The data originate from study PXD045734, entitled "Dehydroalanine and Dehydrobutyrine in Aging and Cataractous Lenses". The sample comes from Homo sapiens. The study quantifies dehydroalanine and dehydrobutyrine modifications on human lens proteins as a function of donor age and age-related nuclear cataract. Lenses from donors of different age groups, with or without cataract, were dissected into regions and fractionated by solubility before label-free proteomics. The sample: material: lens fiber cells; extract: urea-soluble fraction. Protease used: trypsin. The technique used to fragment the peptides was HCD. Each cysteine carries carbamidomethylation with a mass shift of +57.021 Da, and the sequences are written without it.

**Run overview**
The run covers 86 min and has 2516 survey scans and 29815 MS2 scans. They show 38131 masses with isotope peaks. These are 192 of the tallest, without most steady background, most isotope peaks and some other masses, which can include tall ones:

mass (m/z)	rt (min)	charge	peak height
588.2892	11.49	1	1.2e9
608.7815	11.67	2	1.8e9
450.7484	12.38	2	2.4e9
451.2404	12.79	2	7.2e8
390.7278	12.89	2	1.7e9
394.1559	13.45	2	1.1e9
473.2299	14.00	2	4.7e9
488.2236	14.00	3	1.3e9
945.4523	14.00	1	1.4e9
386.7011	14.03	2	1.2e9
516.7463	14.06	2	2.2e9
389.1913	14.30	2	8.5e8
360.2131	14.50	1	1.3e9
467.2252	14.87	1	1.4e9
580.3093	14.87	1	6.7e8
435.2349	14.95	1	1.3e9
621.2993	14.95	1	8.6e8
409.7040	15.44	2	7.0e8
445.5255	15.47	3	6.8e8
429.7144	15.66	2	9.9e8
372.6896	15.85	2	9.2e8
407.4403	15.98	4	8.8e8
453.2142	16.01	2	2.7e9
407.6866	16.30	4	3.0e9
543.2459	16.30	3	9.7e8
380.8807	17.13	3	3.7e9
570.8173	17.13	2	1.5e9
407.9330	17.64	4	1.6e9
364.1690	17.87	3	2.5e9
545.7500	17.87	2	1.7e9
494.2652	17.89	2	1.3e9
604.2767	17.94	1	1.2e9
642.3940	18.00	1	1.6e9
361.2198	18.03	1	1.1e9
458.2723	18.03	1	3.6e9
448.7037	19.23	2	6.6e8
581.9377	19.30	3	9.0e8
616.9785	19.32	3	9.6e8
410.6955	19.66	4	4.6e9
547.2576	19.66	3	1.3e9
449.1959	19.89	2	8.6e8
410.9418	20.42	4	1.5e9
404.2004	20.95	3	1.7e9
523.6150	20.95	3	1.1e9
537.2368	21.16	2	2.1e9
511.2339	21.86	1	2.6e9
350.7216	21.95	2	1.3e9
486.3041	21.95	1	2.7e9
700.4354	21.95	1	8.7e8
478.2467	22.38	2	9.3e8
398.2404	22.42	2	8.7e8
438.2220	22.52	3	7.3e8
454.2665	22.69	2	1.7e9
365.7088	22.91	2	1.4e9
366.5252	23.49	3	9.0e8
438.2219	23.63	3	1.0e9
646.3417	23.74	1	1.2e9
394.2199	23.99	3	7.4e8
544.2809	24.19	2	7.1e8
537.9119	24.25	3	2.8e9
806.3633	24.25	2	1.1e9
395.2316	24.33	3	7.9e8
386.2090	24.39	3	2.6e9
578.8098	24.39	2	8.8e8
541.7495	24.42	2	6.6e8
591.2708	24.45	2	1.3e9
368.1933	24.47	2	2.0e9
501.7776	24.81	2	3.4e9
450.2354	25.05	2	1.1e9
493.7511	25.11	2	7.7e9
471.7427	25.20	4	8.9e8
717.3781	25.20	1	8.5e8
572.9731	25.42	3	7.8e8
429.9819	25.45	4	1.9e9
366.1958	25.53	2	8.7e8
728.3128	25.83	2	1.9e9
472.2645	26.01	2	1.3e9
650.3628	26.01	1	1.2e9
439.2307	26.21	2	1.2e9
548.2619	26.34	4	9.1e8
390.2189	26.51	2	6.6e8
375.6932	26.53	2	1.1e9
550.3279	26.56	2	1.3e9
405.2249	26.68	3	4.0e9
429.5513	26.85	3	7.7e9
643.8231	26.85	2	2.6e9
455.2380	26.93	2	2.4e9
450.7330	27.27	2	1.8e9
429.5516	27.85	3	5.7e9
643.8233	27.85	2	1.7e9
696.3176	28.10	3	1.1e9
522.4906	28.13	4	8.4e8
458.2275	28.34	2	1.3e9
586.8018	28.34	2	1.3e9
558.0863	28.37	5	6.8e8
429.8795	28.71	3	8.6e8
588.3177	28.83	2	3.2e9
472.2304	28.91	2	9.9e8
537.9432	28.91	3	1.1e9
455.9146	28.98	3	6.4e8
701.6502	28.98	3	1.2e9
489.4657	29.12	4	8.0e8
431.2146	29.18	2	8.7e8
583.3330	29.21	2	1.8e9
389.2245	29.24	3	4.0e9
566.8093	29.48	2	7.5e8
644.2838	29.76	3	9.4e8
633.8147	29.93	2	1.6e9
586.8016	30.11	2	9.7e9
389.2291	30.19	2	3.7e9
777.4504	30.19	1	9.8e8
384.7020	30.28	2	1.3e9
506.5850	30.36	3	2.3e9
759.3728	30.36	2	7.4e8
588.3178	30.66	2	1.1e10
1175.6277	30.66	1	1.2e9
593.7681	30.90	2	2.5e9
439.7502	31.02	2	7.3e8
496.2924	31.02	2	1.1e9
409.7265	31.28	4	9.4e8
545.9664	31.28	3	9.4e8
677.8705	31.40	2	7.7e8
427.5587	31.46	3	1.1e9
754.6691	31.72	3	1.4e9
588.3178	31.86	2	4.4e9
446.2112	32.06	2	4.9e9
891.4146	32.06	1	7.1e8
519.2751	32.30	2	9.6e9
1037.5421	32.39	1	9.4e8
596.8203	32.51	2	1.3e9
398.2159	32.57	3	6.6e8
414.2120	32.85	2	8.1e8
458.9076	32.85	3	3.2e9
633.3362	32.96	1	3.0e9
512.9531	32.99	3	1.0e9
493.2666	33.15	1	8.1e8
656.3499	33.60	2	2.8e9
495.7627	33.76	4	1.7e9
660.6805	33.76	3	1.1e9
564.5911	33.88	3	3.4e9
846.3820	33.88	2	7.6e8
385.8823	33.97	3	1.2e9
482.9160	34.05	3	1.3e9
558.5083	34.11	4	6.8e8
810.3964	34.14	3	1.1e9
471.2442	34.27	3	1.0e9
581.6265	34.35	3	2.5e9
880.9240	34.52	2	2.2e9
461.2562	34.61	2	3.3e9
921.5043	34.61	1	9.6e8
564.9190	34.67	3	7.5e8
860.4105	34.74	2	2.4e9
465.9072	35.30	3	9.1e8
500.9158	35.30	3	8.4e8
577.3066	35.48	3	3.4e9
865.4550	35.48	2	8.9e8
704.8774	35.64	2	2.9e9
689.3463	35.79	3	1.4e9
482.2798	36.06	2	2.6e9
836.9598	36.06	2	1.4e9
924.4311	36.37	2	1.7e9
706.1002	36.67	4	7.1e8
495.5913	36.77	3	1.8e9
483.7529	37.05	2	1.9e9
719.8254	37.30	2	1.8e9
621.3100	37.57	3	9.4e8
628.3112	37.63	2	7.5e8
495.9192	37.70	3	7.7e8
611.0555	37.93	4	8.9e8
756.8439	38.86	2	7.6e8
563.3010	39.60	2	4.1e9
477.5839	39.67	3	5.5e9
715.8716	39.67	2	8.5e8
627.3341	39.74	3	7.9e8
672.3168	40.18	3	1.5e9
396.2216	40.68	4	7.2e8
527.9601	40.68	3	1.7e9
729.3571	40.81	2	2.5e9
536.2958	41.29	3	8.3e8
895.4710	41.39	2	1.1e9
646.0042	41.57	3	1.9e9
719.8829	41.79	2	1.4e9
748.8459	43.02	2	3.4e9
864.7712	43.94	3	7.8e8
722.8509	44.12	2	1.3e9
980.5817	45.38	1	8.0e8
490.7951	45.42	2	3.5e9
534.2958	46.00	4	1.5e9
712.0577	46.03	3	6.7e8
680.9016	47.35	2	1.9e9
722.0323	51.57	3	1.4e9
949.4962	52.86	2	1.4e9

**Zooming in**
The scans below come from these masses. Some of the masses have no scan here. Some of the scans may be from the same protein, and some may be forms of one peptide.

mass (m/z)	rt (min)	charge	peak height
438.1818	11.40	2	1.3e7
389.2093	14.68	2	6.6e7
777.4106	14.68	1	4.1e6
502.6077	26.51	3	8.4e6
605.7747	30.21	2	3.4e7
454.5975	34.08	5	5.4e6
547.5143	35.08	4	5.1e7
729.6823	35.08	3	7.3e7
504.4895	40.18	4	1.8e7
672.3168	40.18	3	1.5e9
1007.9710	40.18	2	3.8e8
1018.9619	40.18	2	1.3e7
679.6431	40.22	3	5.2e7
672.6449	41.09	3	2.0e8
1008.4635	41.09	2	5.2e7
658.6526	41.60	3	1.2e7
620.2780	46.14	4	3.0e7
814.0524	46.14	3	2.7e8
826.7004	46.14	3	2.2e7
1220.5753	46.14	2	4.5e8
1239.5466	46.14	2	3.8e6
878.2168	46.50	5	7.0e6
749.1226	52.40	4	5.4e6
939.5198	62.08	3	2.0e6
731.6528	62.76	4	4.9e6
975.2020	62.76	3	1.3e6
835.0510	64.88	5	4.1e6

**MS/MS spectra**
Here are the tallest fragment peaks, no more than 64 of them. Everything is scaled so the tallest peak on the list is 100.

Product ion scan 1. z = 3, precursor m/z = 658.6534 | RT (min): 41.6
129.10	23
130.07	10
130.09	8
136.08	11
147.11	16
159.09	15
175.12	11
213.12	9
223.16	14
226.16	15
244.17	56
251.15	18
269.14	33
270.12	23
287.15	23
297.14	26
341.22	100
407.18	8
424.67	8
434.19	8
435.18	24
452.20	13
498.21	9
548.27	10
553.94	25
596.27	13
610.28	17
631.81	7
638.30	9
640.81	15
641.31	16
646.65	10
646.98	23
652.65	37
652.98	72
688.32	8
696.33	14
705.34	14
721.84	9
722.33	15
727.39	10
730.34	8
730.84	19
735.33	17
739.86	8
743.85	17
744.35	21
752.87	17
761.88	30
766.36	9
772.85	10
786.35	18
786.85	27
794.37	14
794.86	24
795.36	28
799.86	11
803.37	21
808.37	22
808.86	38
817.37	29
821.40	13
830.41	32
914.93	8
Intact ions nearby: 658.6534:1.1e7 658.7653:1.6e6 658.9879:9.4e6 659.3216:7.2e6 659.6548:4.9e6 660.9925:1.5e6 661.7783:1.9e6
First choice: QWHLEGSFPVLATEPPK plus a calcium ion in place of two protons (+37.947 Da), site not determined
Probability: 0.40
Marked peaks: y3 at 341.22, precursor-NH3(3+) at 652.98, y2 at 244.17, b14-NH3(2+) at 808.86, precursor-H2O(3+) at 652.65, y15(2+) at 830.41, y14(2+) at 761.88, b14(2+) at 817.37, b2-H2O at 297.14, y15(3+) at 553.94, b3-NH3 at 435.18, y1-H2O at 129.10, a2 at 287.15, b14-H2O(2+) at 808.37, internal HL at 251.15, y14-H2O(2+) at 752.87, y1 at 147.11, y12(2+) 13C at 641.31, immonium W at 159.09, y12(2+) at 640.81, y2-H2O at 226.16, y13-H2O(2+) at 696.33, y13(2+) at 705.34, internal HL-CO at 223.16, b3 at 452.20, y15-H2O(2+) at 821.40, b4-NH3 at 548.27, y1-NH3 at 130.09, b3-H2O at 434.19, y16-NH3(2+) at 914.93, y12-H2O(2+) at 631.81

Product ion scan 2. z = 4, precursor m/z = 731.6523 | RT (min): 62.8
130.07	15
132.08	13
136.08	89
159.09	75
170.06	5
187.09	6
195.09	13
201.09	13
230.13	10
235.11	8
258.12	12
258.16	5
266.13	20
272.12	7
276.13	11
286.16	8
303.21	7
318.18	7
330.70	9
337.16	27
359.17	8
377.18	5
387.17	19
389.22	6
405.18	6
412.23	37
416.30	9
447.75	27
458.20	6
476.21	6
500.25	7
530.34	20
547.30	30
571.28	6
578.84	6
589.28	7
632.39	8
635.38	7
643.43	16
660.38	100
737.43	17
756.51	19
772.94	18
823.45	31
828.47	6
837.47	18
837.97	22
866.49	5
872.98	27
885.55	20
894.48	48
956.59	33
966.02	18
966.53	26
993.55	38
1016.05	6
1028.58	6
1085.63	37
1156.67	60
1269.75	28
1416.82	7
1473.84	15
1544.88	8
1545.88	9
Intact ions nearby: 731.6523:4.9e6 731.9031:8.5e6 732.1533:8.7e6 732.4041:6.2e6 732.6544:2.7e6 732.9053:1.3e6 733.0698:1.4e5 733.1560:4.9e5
First choice: GHAAPILYAVWAEAGFLAEAELLNLRK
Probability: 0.99
Marked peaks: b7 at 660.38, immonium Y at 136.08, immonium W at 159.09, y10 at 1156.67, b9 at 894.48, b10 at 993.55, b8(2+) at 412.23, y9 at 1085.63, y8 at 956.59, b8 at 823.45, b6 at 547.30, y11 at 1269.75, b9(2+) at 447.75, y16(2+) at 872.98, b4 at 337.16, y17(2+) 13C at 966.53, y15(2+) 13C at 837.97, y4 at 530.34, b3 at 266.13, y7 at 885.55, y6 at 756.51, internal WAE at 387.17, y17(2+) at 966.02, y15(2+) at 837.47, y14(2+) at 772.94, y13(2+) at 737.43, y5 at 643.43, y13 at 1473.84, internal AE at 201.09, b2 at 195.09, internal WA at 258.12, internal AGF at 276.13, internal WA-CO at 230.13, y3 at 416.30, b7(2+) at 330.70, y14 13C at 1545.88, internal VW at 286.16, internal YA at 235.11, y14 at 1544.88, y12 at 1416.82, internal GFL at 318.18, internal AEA at 272.12, y2 at 303.21, y11(2+) at 635.38, internal WAEA at 458.20, internal AGFL at 389.22, y10(2+) at 578.84, internal EAGF at 405.18, a9 at 866.49, internal VW-CO at 258.16

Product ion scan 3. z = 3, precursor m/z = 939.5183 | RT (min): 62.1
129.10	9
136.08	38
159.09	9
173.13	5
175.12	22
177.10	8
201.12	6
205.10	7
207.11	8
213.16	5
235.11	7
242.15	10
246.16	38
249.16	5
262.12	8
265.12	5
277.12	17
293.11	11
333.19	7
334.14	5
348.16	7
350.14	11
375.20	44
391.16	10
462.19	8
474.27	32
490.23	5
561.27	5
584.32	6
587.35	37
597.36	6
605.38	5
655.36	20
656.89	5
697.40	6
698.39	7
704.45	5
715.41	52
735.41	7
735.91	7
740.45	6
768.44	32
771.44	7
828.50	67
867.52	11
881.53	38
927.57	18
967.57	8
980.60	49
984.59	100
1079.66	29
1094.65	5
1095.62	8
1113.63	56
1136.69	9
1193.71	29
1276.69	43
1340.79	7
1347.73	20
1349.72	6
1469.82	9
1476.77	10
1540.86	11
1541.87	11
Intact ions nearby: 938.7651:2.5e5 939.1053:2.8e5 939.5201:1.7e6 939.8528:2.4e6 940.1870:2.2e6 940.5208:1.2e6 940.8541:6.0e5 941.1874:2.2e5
First choice: IYGIHALLVVGGFEAYEGVLQLVEAR
Probability: 0.99
Marked peaks: y9 at 984.59, y7 at 828.50, y10 at 1113.63, y6 at 715.41, b9 at 980.60, y3 at 375.20, y11 at 1276.69, b8 at 881.53, y2 at 246.16, immonium Y at 136.08, y5 at 587.35, b7 at 768.44, y4 at 474.27, b10 at 1079.66, b12 at 1193.71, y1 at 175.12, b6 at 655.36, y12 at 1347.73, y8 at 927.57, internal FE at 277.12, internal YE at 293.11, b15 13C at 1541.87, internal YEG at 350.14, b15 at 1540.86, internal LQ at 242.15, internal GGFE at 391.16, y13 at 1476.77, b11 at 1136.69, b14 at 1469.82, internal GF-CO at 177.10, internal AY-CO at 207.11, y9-NH3 at 967.57, internal GGF at 262.12, y10-H2O at 1095.62, y6-NH3 at 698.39, internal GF at 205.10, internal AY at 235.11, b14(2+) 13C at 735.91, b13 at 1340.79, b14(2+) at 735.41, internal FEA at 348.16, a7 at 740.45, b5 at 584.32, y6-H2O at 697.40, b12(2+) at 597.36, internal LV at 213.16, internal YE-CO at 265.12, a2 at 249.16, internal GFE at 334.14

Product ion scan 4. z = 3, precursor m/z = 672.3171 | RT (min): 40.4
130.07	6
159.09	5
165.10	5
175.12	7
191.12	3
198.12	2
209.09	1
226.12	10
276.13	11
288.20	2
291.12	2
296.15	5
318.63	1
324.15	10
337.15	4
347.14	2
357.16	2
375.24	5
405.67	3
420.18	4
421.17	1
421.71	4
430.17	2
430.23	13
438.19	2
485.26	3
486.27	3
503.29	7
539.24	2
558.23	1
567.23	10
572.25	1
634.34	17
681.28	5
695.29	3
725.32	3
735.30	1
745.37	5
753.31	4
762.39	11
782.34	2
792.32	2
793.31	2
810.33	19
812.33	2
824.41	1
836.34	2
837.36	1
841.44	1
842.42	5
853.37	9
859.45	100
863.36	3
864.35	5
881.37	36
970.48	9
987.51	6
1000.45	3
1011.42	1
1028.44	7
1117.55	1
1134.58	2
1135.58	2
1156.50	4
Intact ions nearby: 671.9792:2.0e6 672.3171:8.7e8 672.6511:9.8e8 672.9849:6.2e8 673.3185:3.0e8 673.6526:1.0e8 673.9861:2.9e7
First choice: HWNEWGAFQPQMQSLR
Probability: 0.99
Marked peaks: y7 at 859.45, b7 at 881.37, b6 at 810.33, y5 at 634.34, y7(2+) at 430.23, y6 at 762.39, internal FQ at 276.13, b2 at 324.15, internal QP at 226.12, b4 at 567.23, a7 at 853.37, y8-NH3 at 970.48, y4 at 503.29, b8 at 1028.44, y1 at 175.12, y8 at 987.51, y3 at 375.24, immonium W at 159.09, a2 at 296.15, y7-NH3 at 842.42, b7-NH3 at 864.35, y6-NH3 at 745.37, b5 at 753.31, b9 at 1156.50, y7-NH3(2+) at 421.71, b3-H2O at 420.18, a5 at 725.32, a8 at 1000.45, y4-NH3 at 486.27, b7-H2O at 863.36, b6(2+) at 405.67, internal MQS at 347.14, b6-NH3 at 793.31, b3 at 438.19, internal PQM at 357.16, internal QP-CO at 198.12, y2 at 288.20, y9 13C at 1135.58, a4 at 539.24, internal WNE at 430.17, b6-H2O at 792.32, y9 at 1134.58, a6 at 782.34, b5-H2O at 735.30, internal PQMQS at 572.25, b8-NH3 at 1011.42, y9-NH3 at 1117.55, y7-H2O at 841.44

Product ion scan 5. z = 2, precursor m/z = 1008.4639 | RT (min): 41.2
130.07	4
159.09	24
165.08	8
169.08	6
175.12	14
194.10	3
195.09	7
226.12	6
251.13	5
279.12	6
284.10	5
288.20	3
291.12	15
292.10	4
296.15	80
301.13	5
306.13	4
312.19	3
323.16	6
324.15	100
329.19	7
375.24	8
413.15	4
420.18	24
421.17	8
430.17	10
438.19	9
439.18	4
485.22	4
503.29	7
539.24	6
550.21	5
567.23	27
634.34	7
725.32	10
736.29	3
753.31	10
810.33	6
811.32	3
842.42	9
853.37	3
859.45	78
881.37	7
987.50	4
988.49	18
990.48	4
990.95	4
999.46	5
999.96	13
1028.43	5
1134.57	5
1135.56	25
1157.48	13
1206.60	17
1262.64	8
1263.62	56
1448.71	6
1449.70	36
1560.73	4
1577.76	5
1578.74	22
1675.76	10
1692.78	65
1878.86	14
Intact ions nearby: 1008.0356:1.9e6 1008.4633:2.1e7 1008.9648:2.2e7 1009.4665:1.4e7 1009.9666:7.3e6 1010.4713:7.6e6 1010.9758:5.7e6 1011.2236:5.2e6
Against scan 4, the neutral mass is about 0.98 Da heavier. The peaks in common include that scan's b6, b7, y1, y2, y3, y4, y5 and y7. Shifted by that mass: scan 4's b9 to 1157.48, y8 to 988.49, y9 to 1135.56.
First choice: HWNEWGAFQ[Deamidated]PQMQSLR
Probability: 0.99
Marked peaks: b2 at 324.15, a2 at 296.15, y7 at 859.45, y14 at 1692.78, y11 at 1263.62, y12 at 1449.70, b4 at 567.23, y9 at 1135.56, immonium W at 159.09, b3-H2O at 420.18, y13 at 1578.74, y8 at 988.49, y10 at 1206.60, y1 at 175.12, y15 at 1878.86, b9 at 1157.48, precursor-NH3(2+) at 999.96, b5 at 753.31, internal WNE at 430.17, a5 at 725.32, y14-NH3 at 1675.76, y7-NH3 at 842.42, b3 at 438.19, y3 at 375.24, y4 at 503.29, b7 at 881.37, y5 at 634.34, internal PQ at 226.12, a4 at 539.24, b6 at 810.33, precursor-H2O(2+) at 999.46, internal WN at 301.13, b4-NH3 at 550.21, internal PQMQ at 485.22, y13-H2O at 1560.73, b2-H2O at 306.13, y2 at 288.20, a7 at 853.37, b5-NH3 at 736.29

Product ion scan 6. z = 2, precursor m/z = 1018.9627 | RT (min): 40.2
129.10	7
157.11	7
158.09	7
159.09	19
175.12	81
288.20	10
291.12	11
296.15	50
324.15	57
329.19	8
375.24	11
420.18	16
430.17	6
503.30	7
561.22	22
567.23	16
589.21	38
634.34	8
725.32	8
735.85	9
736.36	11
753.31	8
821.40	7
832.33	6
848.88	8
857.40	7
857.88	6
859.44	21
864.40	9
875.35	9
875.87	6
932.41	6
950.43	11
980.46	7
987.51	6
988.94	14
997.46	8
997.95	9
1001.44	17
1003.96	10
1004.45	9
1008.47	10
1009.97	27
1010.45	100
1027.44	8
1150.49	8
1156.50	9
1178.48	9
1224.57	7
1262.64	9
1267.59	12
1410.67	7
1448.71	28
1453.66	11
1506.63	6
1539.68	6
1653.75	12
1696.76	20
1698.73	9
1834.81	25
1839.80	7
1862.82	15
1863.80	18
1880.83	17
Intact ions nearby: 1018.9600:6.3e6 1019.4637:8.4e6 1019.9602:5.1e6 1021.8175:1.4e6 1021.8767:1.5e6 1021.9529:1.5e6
Relative to scan 4, this peptide measures about 21.98 Da heavier. The peaks in common include scan 4's b2, y1, y2, y3, y4, y5, y7 and y8. Shifted by that mass: that scan's b4 to 589.21, b9 to 1178.48.
First choice: HWNEWGAFQPQMQSLR, carrying a sodium ion in place of a proton (+21.982 Da) at an undetermined site
Probability: 0.90
Marked peaks: precursor-NH3(2+) at 1010.45, y1 at 175.12, b2 at 324.15, a2 at 296.15, b4 at 589.21, y12 at 1448.71, precursor-H2O(2+) at 1009.97, a15 at 1834.81, a4 at 561.22, y7 at 859.44, y14-NH3 at 1696.76, immonium W at 159.09, b3-H2O at 420.18, b15 at 1862.82, y15(2+) at 950.43, y3 at 375.24, y2 at 288.20, b9 at 1178.48, b14(2+) at 875.35, y11 at 1262.64, a9 at 1150.49, y14-NH3(2+) at 848.88, y5 at 634.34, y4 at 503.30, y1-NH3 at 158.09, y14(2+) at 857.40, y1-H2O at 157.11, y8 at 987.51

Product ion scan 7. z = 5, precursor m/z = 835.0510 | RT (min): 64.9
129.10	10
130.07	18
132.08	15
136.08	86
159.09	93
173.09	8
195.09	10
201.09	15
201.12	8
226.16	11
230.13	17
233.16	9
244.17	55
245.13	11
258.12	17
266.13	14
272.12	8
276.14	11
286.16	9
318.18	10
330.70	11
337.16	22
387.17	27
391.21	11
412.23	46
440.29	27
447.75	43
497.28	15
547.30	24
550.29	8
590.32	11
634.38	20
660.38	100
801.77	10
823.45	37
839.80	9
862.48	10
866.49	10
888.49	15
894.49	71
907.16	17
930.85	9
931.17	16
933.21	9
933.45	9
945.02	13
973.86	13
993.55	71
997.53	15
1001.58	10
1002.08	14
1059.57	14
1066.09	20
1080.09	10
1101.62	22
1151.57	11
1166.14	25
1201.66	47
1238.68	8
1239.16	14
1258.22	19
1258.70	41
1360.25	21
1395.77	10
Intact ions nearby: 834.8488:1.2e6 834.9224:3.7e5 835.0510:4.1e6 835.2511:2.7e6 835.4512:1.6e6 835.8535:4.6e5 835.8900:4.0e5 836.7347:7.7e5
First choice: GHAAPILYAVWAEAGFLAEAELLNLRKISSDLDGHPVPK isolated at M+2
Probability: 0.99
Marked peaks: b7 at 660.38, immonium W at 159.09, immonium Y at 136.08, b9 at 894.49, b10 at 993.55, y2 at 244.17, y22(2+) at 1201.66, b8(2+) at 412.23, b9(2+) at 447.75, b8 at 823.45, internal WAE at 387.17, y4 at 440.29, y21(2+) at 1166.14, b6 at 547.30, y20(2+) at 1101.62, b4 at 337.16, y25(2+) at 1360.25, y19(2+) at 1066.09, internal WA at 258.12, internal WA-CO at 230.13, y25(3+) at 907.16, internal AE at 201.09, y28(3+) at 997.53, y16(2+) at 888.49, b10(2+) at 497.28, b3 at 266.13, y18(2+) 13C at 1002.08, y29(3+) at 1059.57, y27(3+) at 973.86, internal AGF at 276.14, internal GHPV at 391.21, y11 at 1151.57, b7(2+) at 330.70, b11(2+) at 590.32, y2-H2O at 226.16, y8 at 862.48, b2 at 195.09, a9 at 866.49, y18(2+) at 1001.58, y26(2+) at 1395.77, y1-H2O at 129.10, internal GFL at 318.18, internal VW at 286.16, y26(3+) at 930.85, internal AE-CO at 173.09, internal AEA at 272.12, internal IS at 201.12

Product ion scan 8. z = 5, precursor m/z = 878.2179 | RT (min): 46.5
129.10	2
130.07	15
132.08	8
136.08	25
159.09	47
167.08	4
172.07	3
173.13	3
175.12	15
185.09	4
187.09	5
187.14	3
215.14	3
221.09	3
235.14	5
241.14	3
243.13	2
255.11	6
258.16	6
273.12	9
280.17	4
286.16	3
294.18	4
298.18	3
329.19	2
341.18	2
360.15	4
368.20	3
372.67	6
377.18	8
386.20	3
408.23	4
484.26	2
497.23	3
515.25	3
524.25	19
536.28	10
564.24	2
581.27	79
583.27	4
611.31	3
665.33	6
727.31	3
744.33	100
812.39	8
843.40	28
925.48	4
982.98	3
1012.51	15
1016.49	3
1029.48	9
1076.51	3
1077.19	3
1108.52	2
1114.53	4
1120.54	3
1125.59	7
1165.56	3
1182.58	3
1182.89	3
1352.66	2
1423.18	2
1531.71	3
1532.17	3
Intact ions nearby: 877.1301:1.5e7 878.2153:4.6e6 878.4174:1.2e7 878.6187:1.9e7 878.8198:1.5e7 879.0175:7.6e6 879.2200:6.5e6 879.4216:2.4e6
First choice: MDAQEHKISLFEGANFKGN[Deamidated]TIEIQGDDAPSLWVYGFSDR
Probability: 0.15
Other possibilities: MDAQEHKISLFEGAN[Deamidated]FKGNTIEIQGDDAPSLWVYGFSDR (0.15); MDAQ[Deamidated]EHKISLFEGANFKGNTIEIQGDDAPSLWVYGFSDR (0.10); MDAQEHKISLFEGANFKGNTIEIQ[Deamidated]GDDAPSLWVYGFSDR (0.10)
The site of the modification is ambiguous.
Marked peaks for the first candidate: y6 at 744.33, y5 at 581.27, immonium W at 159.09, y7 at 843.40, immonium Y at 136.08, y4 at 524.25, y1 at 175.12, y8 at 1029.48, y2-NH3 at 273.12, y3 at 377.18, y6(2+) at 372.67, internal WV-CO at 258.16, internal PS-H2O at 167.08, internal PSL-H2O at 280.17, internal PS at 185.09, y3-NH3 at 360.15, y8(2+) at 515.25, internal TI-CO at 187.14, y6-NH3 at 727.31, internal TI at 215.14, internal WV at 286.16, internal YG at 221.09, internal PSL at 298.18, internal PSLW at 484.26, internal IE at 243.13, y5-NH3 at 564.24

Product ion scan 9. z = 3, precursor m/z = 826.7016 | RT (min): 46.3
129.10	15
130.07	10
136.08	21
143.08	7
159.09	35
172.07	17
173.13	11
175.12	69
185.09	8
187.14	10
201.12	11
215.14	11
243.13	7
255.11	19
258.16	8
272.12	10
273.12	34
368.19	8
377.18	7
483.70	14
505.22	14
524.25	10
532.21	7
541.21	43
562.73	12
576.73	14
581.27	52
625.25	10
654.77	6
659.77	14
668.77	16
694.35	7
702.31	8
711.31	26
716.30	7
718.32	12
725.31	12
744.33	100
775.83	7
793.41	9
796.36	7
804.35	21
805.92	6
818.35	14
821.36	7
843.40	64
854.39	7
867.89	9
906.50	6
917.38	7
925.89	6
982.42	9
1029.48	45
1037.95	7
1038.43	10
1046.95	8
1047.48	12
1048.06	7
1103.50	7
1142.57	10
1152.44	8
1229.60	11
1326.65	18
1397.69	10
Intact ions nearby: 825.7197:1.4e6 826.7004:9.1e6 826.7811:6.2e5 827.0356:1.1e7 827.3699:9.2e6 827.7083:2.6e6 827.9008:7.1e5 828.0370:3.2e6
First choice: GNTIEIQGDDAPSLWVYGFSDR and a calcium ion in place of two protons (+37.947 Da), position not fixed by the fragments
Probability: 0.90
Marked peaks: y6 at 744.33, y1 at 175.12, y7 at 843.40, y5 at 581.27, y8 at 1029.48, immonium W at 159.09, b3 at 273.12, immonium Y at 136.08, b3-H2O at 255.11, y11 at 1326.65, b2 at 172.07, internal SL-CO at 173.13, y10 at 1229.60, internal SL at 201.12, internal TI at 215.14, y12 at 1397.69, internal TI-CO at 187.14, y9 at 1142.57, y4 at 524.25, y18-NH3(2+) at 1038.43, y17(2+) at 982.42, y18(2+) at 1046.95, b4-H2O at 368.19, b11 at 1152.44, internal PS at 185.09, y18-H2O(2+) at 1037.95, y19(2+) at 1103.50, y16-NH3(2+) at 917.38, y3 at 377.18, internal IE at 243.13, y16(2+) at 925.89

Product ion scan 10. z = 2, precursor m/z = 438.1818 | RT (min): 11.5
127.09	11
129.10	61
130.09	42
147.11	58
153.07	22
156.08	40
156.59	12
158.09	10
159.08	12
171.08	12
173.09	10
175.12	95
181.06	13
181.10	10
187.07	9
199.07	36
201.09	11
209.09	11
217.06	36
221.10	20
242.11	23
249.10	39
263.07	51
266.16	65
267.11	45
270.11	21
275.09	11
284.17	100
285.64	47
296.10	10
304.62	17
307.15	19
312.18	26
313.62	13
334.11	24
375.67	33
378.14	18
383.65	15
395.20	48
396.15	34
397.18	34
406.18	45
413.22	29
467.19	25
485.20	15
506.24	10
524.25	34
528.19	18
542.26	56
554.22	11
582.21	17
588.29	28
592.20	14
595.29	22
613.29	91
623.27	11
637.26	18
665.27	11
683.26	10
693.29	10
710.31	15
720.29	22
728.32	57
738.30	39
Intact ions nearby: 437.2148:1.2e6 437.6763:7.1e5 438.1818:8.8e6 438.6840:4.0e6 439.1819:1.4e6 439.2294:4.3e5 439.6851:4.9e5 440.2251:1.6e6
First choice: M[Oxidation]DAQ[Deamidated]EHK
Probability: 0.99
Marked peaks: y2 at 284.17, y5 at 613.29, y2-H2O at 266.16, y1-H2O at 129.10, y1 at 147.11, y6 at 728.32, y4 at 542.26, b2 at 263.07, y3-H2O at 395.20, precursor-CH4SO(2+) at 406.18, y1-NH3 at 130.09, b2-CH4SO at 199.07, y4-H2O at 524.25, internal Q[Deamidated]EH at 396.15, y3 at 413.22, internal AQ[Deamidated]EH at 467.19, b3 at 334.11, y5-H2O at 595.29, b3-CH4SO at 270.11, y5(2+) at 307.15, internal Q[Deamidated]EH-H2O at 378.14, b5-CH4SO at 528.19, y6-H2O at 710.31

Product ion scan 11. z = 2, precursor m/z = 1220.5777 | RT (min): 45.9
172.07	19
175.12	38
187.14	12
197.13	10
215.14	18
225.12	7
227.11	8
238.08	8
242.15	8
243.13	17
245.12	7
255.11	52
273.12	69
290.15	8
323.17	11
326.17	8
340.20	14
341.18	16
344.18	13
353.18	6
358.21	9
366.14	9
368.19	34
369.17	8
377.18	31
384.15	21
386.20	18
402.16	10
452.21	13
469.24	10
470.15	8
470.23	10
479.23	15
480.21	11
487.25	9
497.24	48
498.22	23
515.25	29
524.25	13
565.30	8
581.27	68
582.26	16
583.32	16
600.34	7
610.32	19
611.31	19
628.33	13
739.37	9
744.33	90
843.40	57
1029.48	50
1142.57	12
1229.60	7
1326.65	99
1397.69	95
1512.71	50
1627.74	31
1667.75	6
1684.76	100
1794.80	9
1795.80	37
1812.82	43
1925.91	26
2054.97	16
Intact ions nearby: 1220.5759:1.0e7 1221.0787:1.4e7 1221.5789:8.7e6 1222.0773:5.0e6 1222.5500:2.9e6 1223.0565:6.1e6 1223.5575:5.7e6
Against scan 9, this peptide measures about 37.94 Da lighter. The peaks in common include that scan's y5, y6, y7, y8, y9, y10, y11 and y12.
First choice: GNTIEIQGDDAPSLWVYGFSDR
Probability: 0.99
Marked peaks: y15 at 1684.76, y11 at 1326.65, y12 at 1397.69, y6 at 744.33, b3 at 273.12, y5 at 581.27, y7 at 843.40, b3-H2O at 255.11, y13 at 1512.71, y8 at 1029.48, b5-H2O at 497.24, y16 at 1812.82, y1 at 175.12, y16-NH3 at 1795.80, b4-H2O at 368.19, y14 at 1627.74, y3 at 377.18, b5 at 515.25, y17 at 1925.91, b5-NH3 at 498.22, b6-H2O at 610.32, b6-NH3 at 611.31, b2 at 172.07, b4 at 386.20, internal TI at 215.14, internal IE at 243.13, internal TIE at 344.18, y4 at 524.25, b6 at 628.33, y9 at 1142.57, internal TI-CO at 187.14, internal TI-H2O at 197.13, y16-H2O at 1794.80, a5 at 487.25, a4 at 358.21, b7-NH3 at 739.37, b4-NH3 at 369.17, internal IQ at 242.15, internal TIE-H2O at 326.17, y2 at 290.15, a6 at 600.34, a3 at 245.12, y10 at 1229.60, internal IE-H2O at 225.12

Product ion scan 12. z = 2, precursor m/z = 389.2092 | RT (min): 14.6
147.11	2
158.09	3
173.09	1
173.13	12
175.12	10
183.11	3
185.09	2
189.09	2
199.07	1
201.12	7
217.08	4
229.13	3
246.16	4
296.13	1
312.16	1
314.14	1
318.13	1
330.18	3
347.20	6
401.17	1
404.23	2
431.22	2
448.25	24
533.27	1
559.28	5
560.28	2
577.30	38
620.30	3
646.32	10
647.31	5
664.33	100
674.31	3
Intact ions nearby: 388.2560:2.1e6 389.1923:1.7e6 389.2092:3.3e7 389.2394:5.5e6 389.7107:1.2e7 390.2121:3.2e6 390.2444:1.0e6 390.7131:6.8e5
First choice: ISETTAR
Probability: 0.99
Marked peaks: y6 at 664.33, y5 at 577.30, y4 at 448.25, a2 at 173.13, y6-H2O at 646.32, y1 at 175.12, b2 at 201.12, y3 at 347.20, y5-H2O at 559.28, internal SE at 217.08, y2 at 246.16, y2-NH3 at 229.13, b2-H2O at 183.11, y3-NH3 at 330.18, y1-NH3 at 158.09, internal SE-CO at 189.09, y4-NH3 at 431.22, internal SET at 318.13, internal SE-H2O at 199.07, internal TA at 173.09

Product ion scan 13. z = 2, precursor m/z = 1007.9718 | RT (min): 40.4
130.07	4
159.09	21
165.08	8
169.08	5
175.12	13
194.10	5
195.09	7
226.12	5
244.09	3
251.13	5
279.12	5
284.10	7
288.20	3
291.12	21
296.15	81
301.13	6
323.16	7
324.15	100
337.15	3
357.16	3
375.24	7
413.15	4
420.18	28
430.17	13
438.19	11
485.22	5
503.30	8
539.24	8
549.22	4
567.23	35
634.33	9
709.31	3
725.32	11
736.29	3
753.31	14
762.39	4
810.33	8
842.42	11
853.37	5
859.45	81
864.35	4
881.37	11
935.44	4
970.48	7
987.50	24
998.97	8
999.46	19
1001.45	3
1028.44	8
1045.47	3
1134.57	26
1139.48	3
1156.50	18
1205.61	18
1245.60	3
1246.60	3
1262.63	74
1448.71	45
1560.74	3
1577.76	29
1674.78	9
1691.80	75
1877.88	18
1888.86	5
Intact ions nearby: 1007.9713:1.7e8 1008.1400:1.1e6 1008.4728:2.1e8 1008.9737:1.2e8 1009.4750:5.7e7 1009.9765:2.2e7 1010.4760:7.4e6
The same neutral mass as scan 4, in a different charge state and at about the same time. Shared peaks include scan 4's y2, y3, y4, y5, y6, y7, y8 and y9.
First choice: HWNEWGAFQPQMQSLR
Probability: 0.99
Marked peaks: b2 at 324.15, y7 at 859.45, a2 at 296.15, y14 at 1691.80, y11 at 1262.63, y12 at 1448.71, b4 at 567.23, y13 at 1577.76, b3-H2O at 420.18, y9 at 1134.57, y8 at 987.50, immonium W at 159.09, precursor-NH3(2+) at 999.46, y10 at 1205.61, b9 at 1156.50, y15 at 1877.88, b5 at 753.31, y1 at 175.12, internal WNE at 430.17, b7 at 881.37, y7-NH3 at 842.42, a5 at 725.32, b3 at 438.19, y5 at 634.33, y14-NH3 at 1674.78, b8 at 1028.44, a4 at 539.24, y4 at 503.30, b6 at 810.33, precursor-H2O(2+) at 998.97, y3 at 375.24, y8-NH3 at 970.48, internal WN at 301.13, internal QPQM at 485.22, a7 at 853.37, internal QP at 226.12, b4-H2O at 549.22, y6 at 762.39, y13-NH3 at 1560.74, b9-NH3 at 1139.48, internal PQM at 357.16, y2 at 288.20, internal NE at 244.09, y11-NH3 13C at 1246.60, y11-NH3 at 1245.60, b5-NH3 at 736.29

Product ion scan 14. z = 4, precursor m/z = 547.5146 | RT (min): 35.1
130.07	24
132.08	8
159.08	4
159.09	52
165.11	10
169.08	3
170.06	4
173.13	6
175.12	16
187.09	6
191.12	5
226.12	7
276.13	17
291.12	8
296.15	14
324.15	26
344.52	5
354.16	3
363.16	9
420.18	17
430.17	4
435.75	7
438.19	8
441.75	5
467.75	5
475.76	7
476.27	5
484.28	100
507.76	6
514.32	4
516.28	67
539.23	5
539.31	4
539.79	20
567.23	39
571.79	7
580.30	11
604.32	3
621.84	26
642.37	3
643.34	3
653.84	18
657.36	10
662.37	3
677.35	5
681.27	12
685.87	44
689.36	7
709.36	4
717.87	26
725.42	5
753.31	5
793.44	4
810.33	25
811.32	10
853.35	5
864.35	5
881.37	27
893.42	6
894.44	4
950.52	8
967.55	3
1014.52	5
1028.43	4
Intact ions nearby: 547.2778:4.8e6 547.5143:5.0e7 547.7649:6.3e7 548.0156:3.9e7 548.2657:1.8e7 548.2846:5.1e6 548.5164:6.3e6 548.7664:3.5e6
Relative to scan 4, the neutral mass is about 172.10 Da heavier. The peaks in common include scan 4's b2, b3, b4, b5, b6, b7 and b8. Moved by the same mass, divided by the ion's charge: that scan's y7(2+) to 516.28 (y8(2+) here).
First choice: HWNEWGAFQPQM[Oxidation]QSLRR
Probability: 0.99
Marked peaks: y8-CH4SO(2+) at 484.28, y8(2+) at 516.28, immonium W at 159.09, y12-CH4SO(2+) at 685.87, b4 at 567.23, b7 at 881.37, y10-CH4SO(2+) at 621.84, y12(2+) at 717.87, b2 at 324.15, b6 at 810.33, y10(2+) at 653.84, internal FQ at 276.13, b3-H2O at 420.18, a2 at 296.15, y9(2+) at 580.30, y11-CH4SO(2+) at 657.36, b3 at 438.19, y9-NH3(2+) at 571.79, y7-CH4SO(2+) at 435.75, y11(2+) at 689.36, internal QP at 226.12, y8-NH3(2+) at 507.76, y7(2+) at 467.75, y8(3+) at 344.52, y8-NH3 at 1014.52, b5 at 753.31, b7-NH3 at 864.35, internal WNE at 430.17, b8 at 1028.43, y4-NH3 at 514.32, y8-CH4SO at 967.55, y5-NH3 at 642.37

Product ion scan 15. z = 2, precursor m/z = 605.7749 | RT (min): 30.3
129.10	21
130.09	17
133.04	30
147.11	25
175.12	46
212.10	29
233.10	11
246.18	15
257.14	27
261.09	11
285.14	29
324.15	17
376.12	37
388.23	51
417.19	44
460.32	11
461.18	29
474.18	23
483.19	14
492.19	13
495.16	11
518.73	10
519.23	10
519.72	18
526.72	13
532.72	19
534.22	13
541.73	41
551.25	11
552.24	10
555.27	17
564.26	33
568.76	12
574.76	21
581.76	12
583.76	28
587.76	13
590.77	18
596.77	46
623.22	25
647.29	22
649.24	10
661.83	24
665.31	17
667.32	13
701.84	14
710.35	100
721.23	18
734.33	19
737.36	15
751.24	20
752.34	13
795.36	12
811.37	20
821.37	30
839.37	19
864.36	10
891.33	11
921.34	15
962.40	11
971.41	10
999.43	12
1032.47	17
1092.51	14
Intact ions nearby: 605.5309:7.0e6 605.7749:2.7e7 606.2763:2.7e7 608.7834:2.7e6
First choice: no peptide assigned

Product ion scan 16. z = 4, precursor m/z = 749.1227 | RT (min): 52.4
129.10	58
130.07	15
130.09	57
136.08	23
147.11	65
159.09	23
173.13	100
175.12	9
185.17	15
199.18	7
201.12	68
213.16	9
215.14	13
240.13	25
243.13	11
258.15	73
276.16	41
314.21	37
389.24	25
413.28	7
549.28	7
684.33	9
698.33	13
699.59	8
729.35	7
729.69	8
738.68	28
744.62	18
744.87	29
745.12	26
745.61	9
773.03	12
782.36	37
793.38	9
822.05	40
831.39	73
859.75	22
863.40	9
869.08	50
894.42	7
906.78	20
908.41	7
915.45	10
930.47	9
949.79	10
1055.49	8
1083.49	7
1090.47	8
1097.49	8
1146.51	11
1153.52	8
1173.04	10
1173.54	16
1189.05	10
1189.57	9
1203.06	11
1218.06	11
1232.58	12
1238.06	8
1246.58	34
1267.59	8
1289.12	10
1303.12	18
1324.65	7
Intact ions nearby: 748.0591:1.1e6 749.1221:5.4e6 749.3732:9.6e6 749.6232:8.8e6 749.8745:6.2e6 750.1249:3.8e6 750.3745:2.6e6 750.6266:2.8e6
First choice: SIIVSAGPWVAFEQSNFRGEMFILEK, carrying a potassium ion in place of a proton (+37.956 Da) at an undetermined site
Probability: 0.40
Marked peaks: a2 at 173.13, y2-H2O at 258.15, b2 at 201.12, y1 at 147.11, y1-H2O at 129.10, y1-NH3 at 130.09, y2 at 276.16, b3 at 314.21, b22(2+) at 1246.58, precursor-NH3(4+) at 744.87, precursor-NH3(4+) 13C at 745.12, y3 at 389.24, immonium W at 159.09, b23(2+) at 1303.12, precursor-H2O(4+) at 744.62, b21(2+) 13C at 1173.54, internal IV-CO at 185.17, internal LE-CO at 215.14, internal LE at 243.13, y20-H2O(2+) at 1203.06, b21(2+) at 1173.04, internal IV at 213.16, b22-NH3(2+) at 1238.06, b4 at 413.28

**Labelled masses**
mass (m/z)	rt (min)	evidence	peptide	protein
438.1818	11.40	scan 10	M[Oxidation]DAQ[Deamidated]EHK	CRYBB1
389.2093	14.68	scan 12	ISETTAR	PFKL
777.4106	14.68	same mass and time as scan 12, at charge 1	ISETTAR	PFKL
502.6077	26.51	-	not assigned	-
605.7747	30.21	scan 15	not assigned	-
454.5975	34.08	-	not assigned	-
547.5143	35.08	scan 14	HWNEWGAFQPQM[Oxidation]QSLRR	CRYBB1
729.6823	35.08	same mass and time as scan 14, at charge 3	HWNEWGAFQPQM[Oxidation]QSLRR	CRYBB1
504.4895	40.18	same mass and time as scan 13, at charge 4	HWNEWGAFQPQMQSLR	CRYBB1
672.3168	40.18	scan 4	HWNEWGAFQPQMQSLR	CRYBB1
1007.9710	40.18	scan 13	HWNEWGAFQPQMQSLR	CRYBB1
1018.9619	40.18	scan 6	HWNEWGAFQPQMQSLR and a sodium ion in place of a proton (+21.982 Da), position not fixed by the fragments	CRYBB1
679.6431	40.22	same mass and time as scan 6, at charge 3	HWNEWGAFQPQMQSLR + a sodium ion in place of a proton (+21.982 Da) (site open)	CRYBB1
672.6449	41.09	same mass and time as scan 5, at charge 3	HWNEWGAFQ[Deamidated]PQMQSLR	CRYBB1
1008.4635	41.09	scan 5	HWNEWGAFQ[Deamidated]PQMQSLR	CRYBB1
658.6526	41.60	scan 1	QWHLEGSFPVLATEPPK with a calcium ion in place of two protons (+37.947 Da) (unlocalised) (only a guess)	CRYBB1, if the peptide is right
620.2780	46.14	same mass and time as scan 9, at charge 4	GNTIEIQGDDAPSLWVYGFSDR + a calcium ion in place of two protons (+37.947 Da) (site open)	CRYBB1
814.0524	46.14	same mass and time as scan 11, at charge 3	GNTIEIQGDDAPSLWVYGFSDR	CRYBB1
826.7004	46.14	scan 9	GNTIEIQGDDAPSLWVYGFSDR with a calcium ion in place of two protons (+37.947 Da); the site is not settled	CRYBB1
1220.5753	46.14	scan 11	GNTIEIQGDDAPSLWVYGFSDR	CRYBB1
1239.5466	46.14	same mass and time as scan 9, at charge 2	GNTIEIQGDDAPSLWVYGFSDR plus a calcium ion in place of two protons (+37.947 Da), site not determined	CRYBB1
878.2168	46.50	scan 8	MDAQEHKISLFEGANFKGN[Deamidated]TIEIQGDDAPSLWVYGFSDR (only a guess)	CRYBB1, if the peptide is right
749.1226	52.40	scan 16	SIIVSAGPWVAFEQSNFRGEMFILEK, carrying a potassium ion in place of a proton (+37.956 Da) at an undetermined site (only a guess)	CRYBB1, if the peptide is right
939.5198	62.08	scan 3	IYGIHALLVVGGFEAYEGVLQLVEAR	PFKL
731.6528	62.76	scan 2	GHAAPILYAVWAEAGFLAEAELLNLRK	TKT
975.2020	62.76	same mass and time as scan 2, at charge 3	GHAAPILYAVWAEAGFLAEAELLNLRK	TKT
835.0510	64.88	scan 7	GHAAPILYAVWAEAGFLAEAELLNLRKISSDLDGHPVPK isolated at M+2	TKT

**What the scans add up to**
- Scans 2 and 7: 2 peptides of Transketolase (TKT, P29401). These scans cover residues 76-114 of its 623 residues.
- Scans 3 and 12: 2 peptides of ATP-dependent 6-phosphofructokinase, liver type (PFKL, P17858). These scans cover residues 145-151 and 486-511 of its 780 residues.
- Scans 4, 5, 6, 9, 10, 11, 13 and 14: 4 peptides of Beta-crystallin B1 (CRYBB1, P53674). These scans cover residues 144-150, 161-182 and 215-231 of its 252 residues. Scans 1, 8 and 16 may belong here too.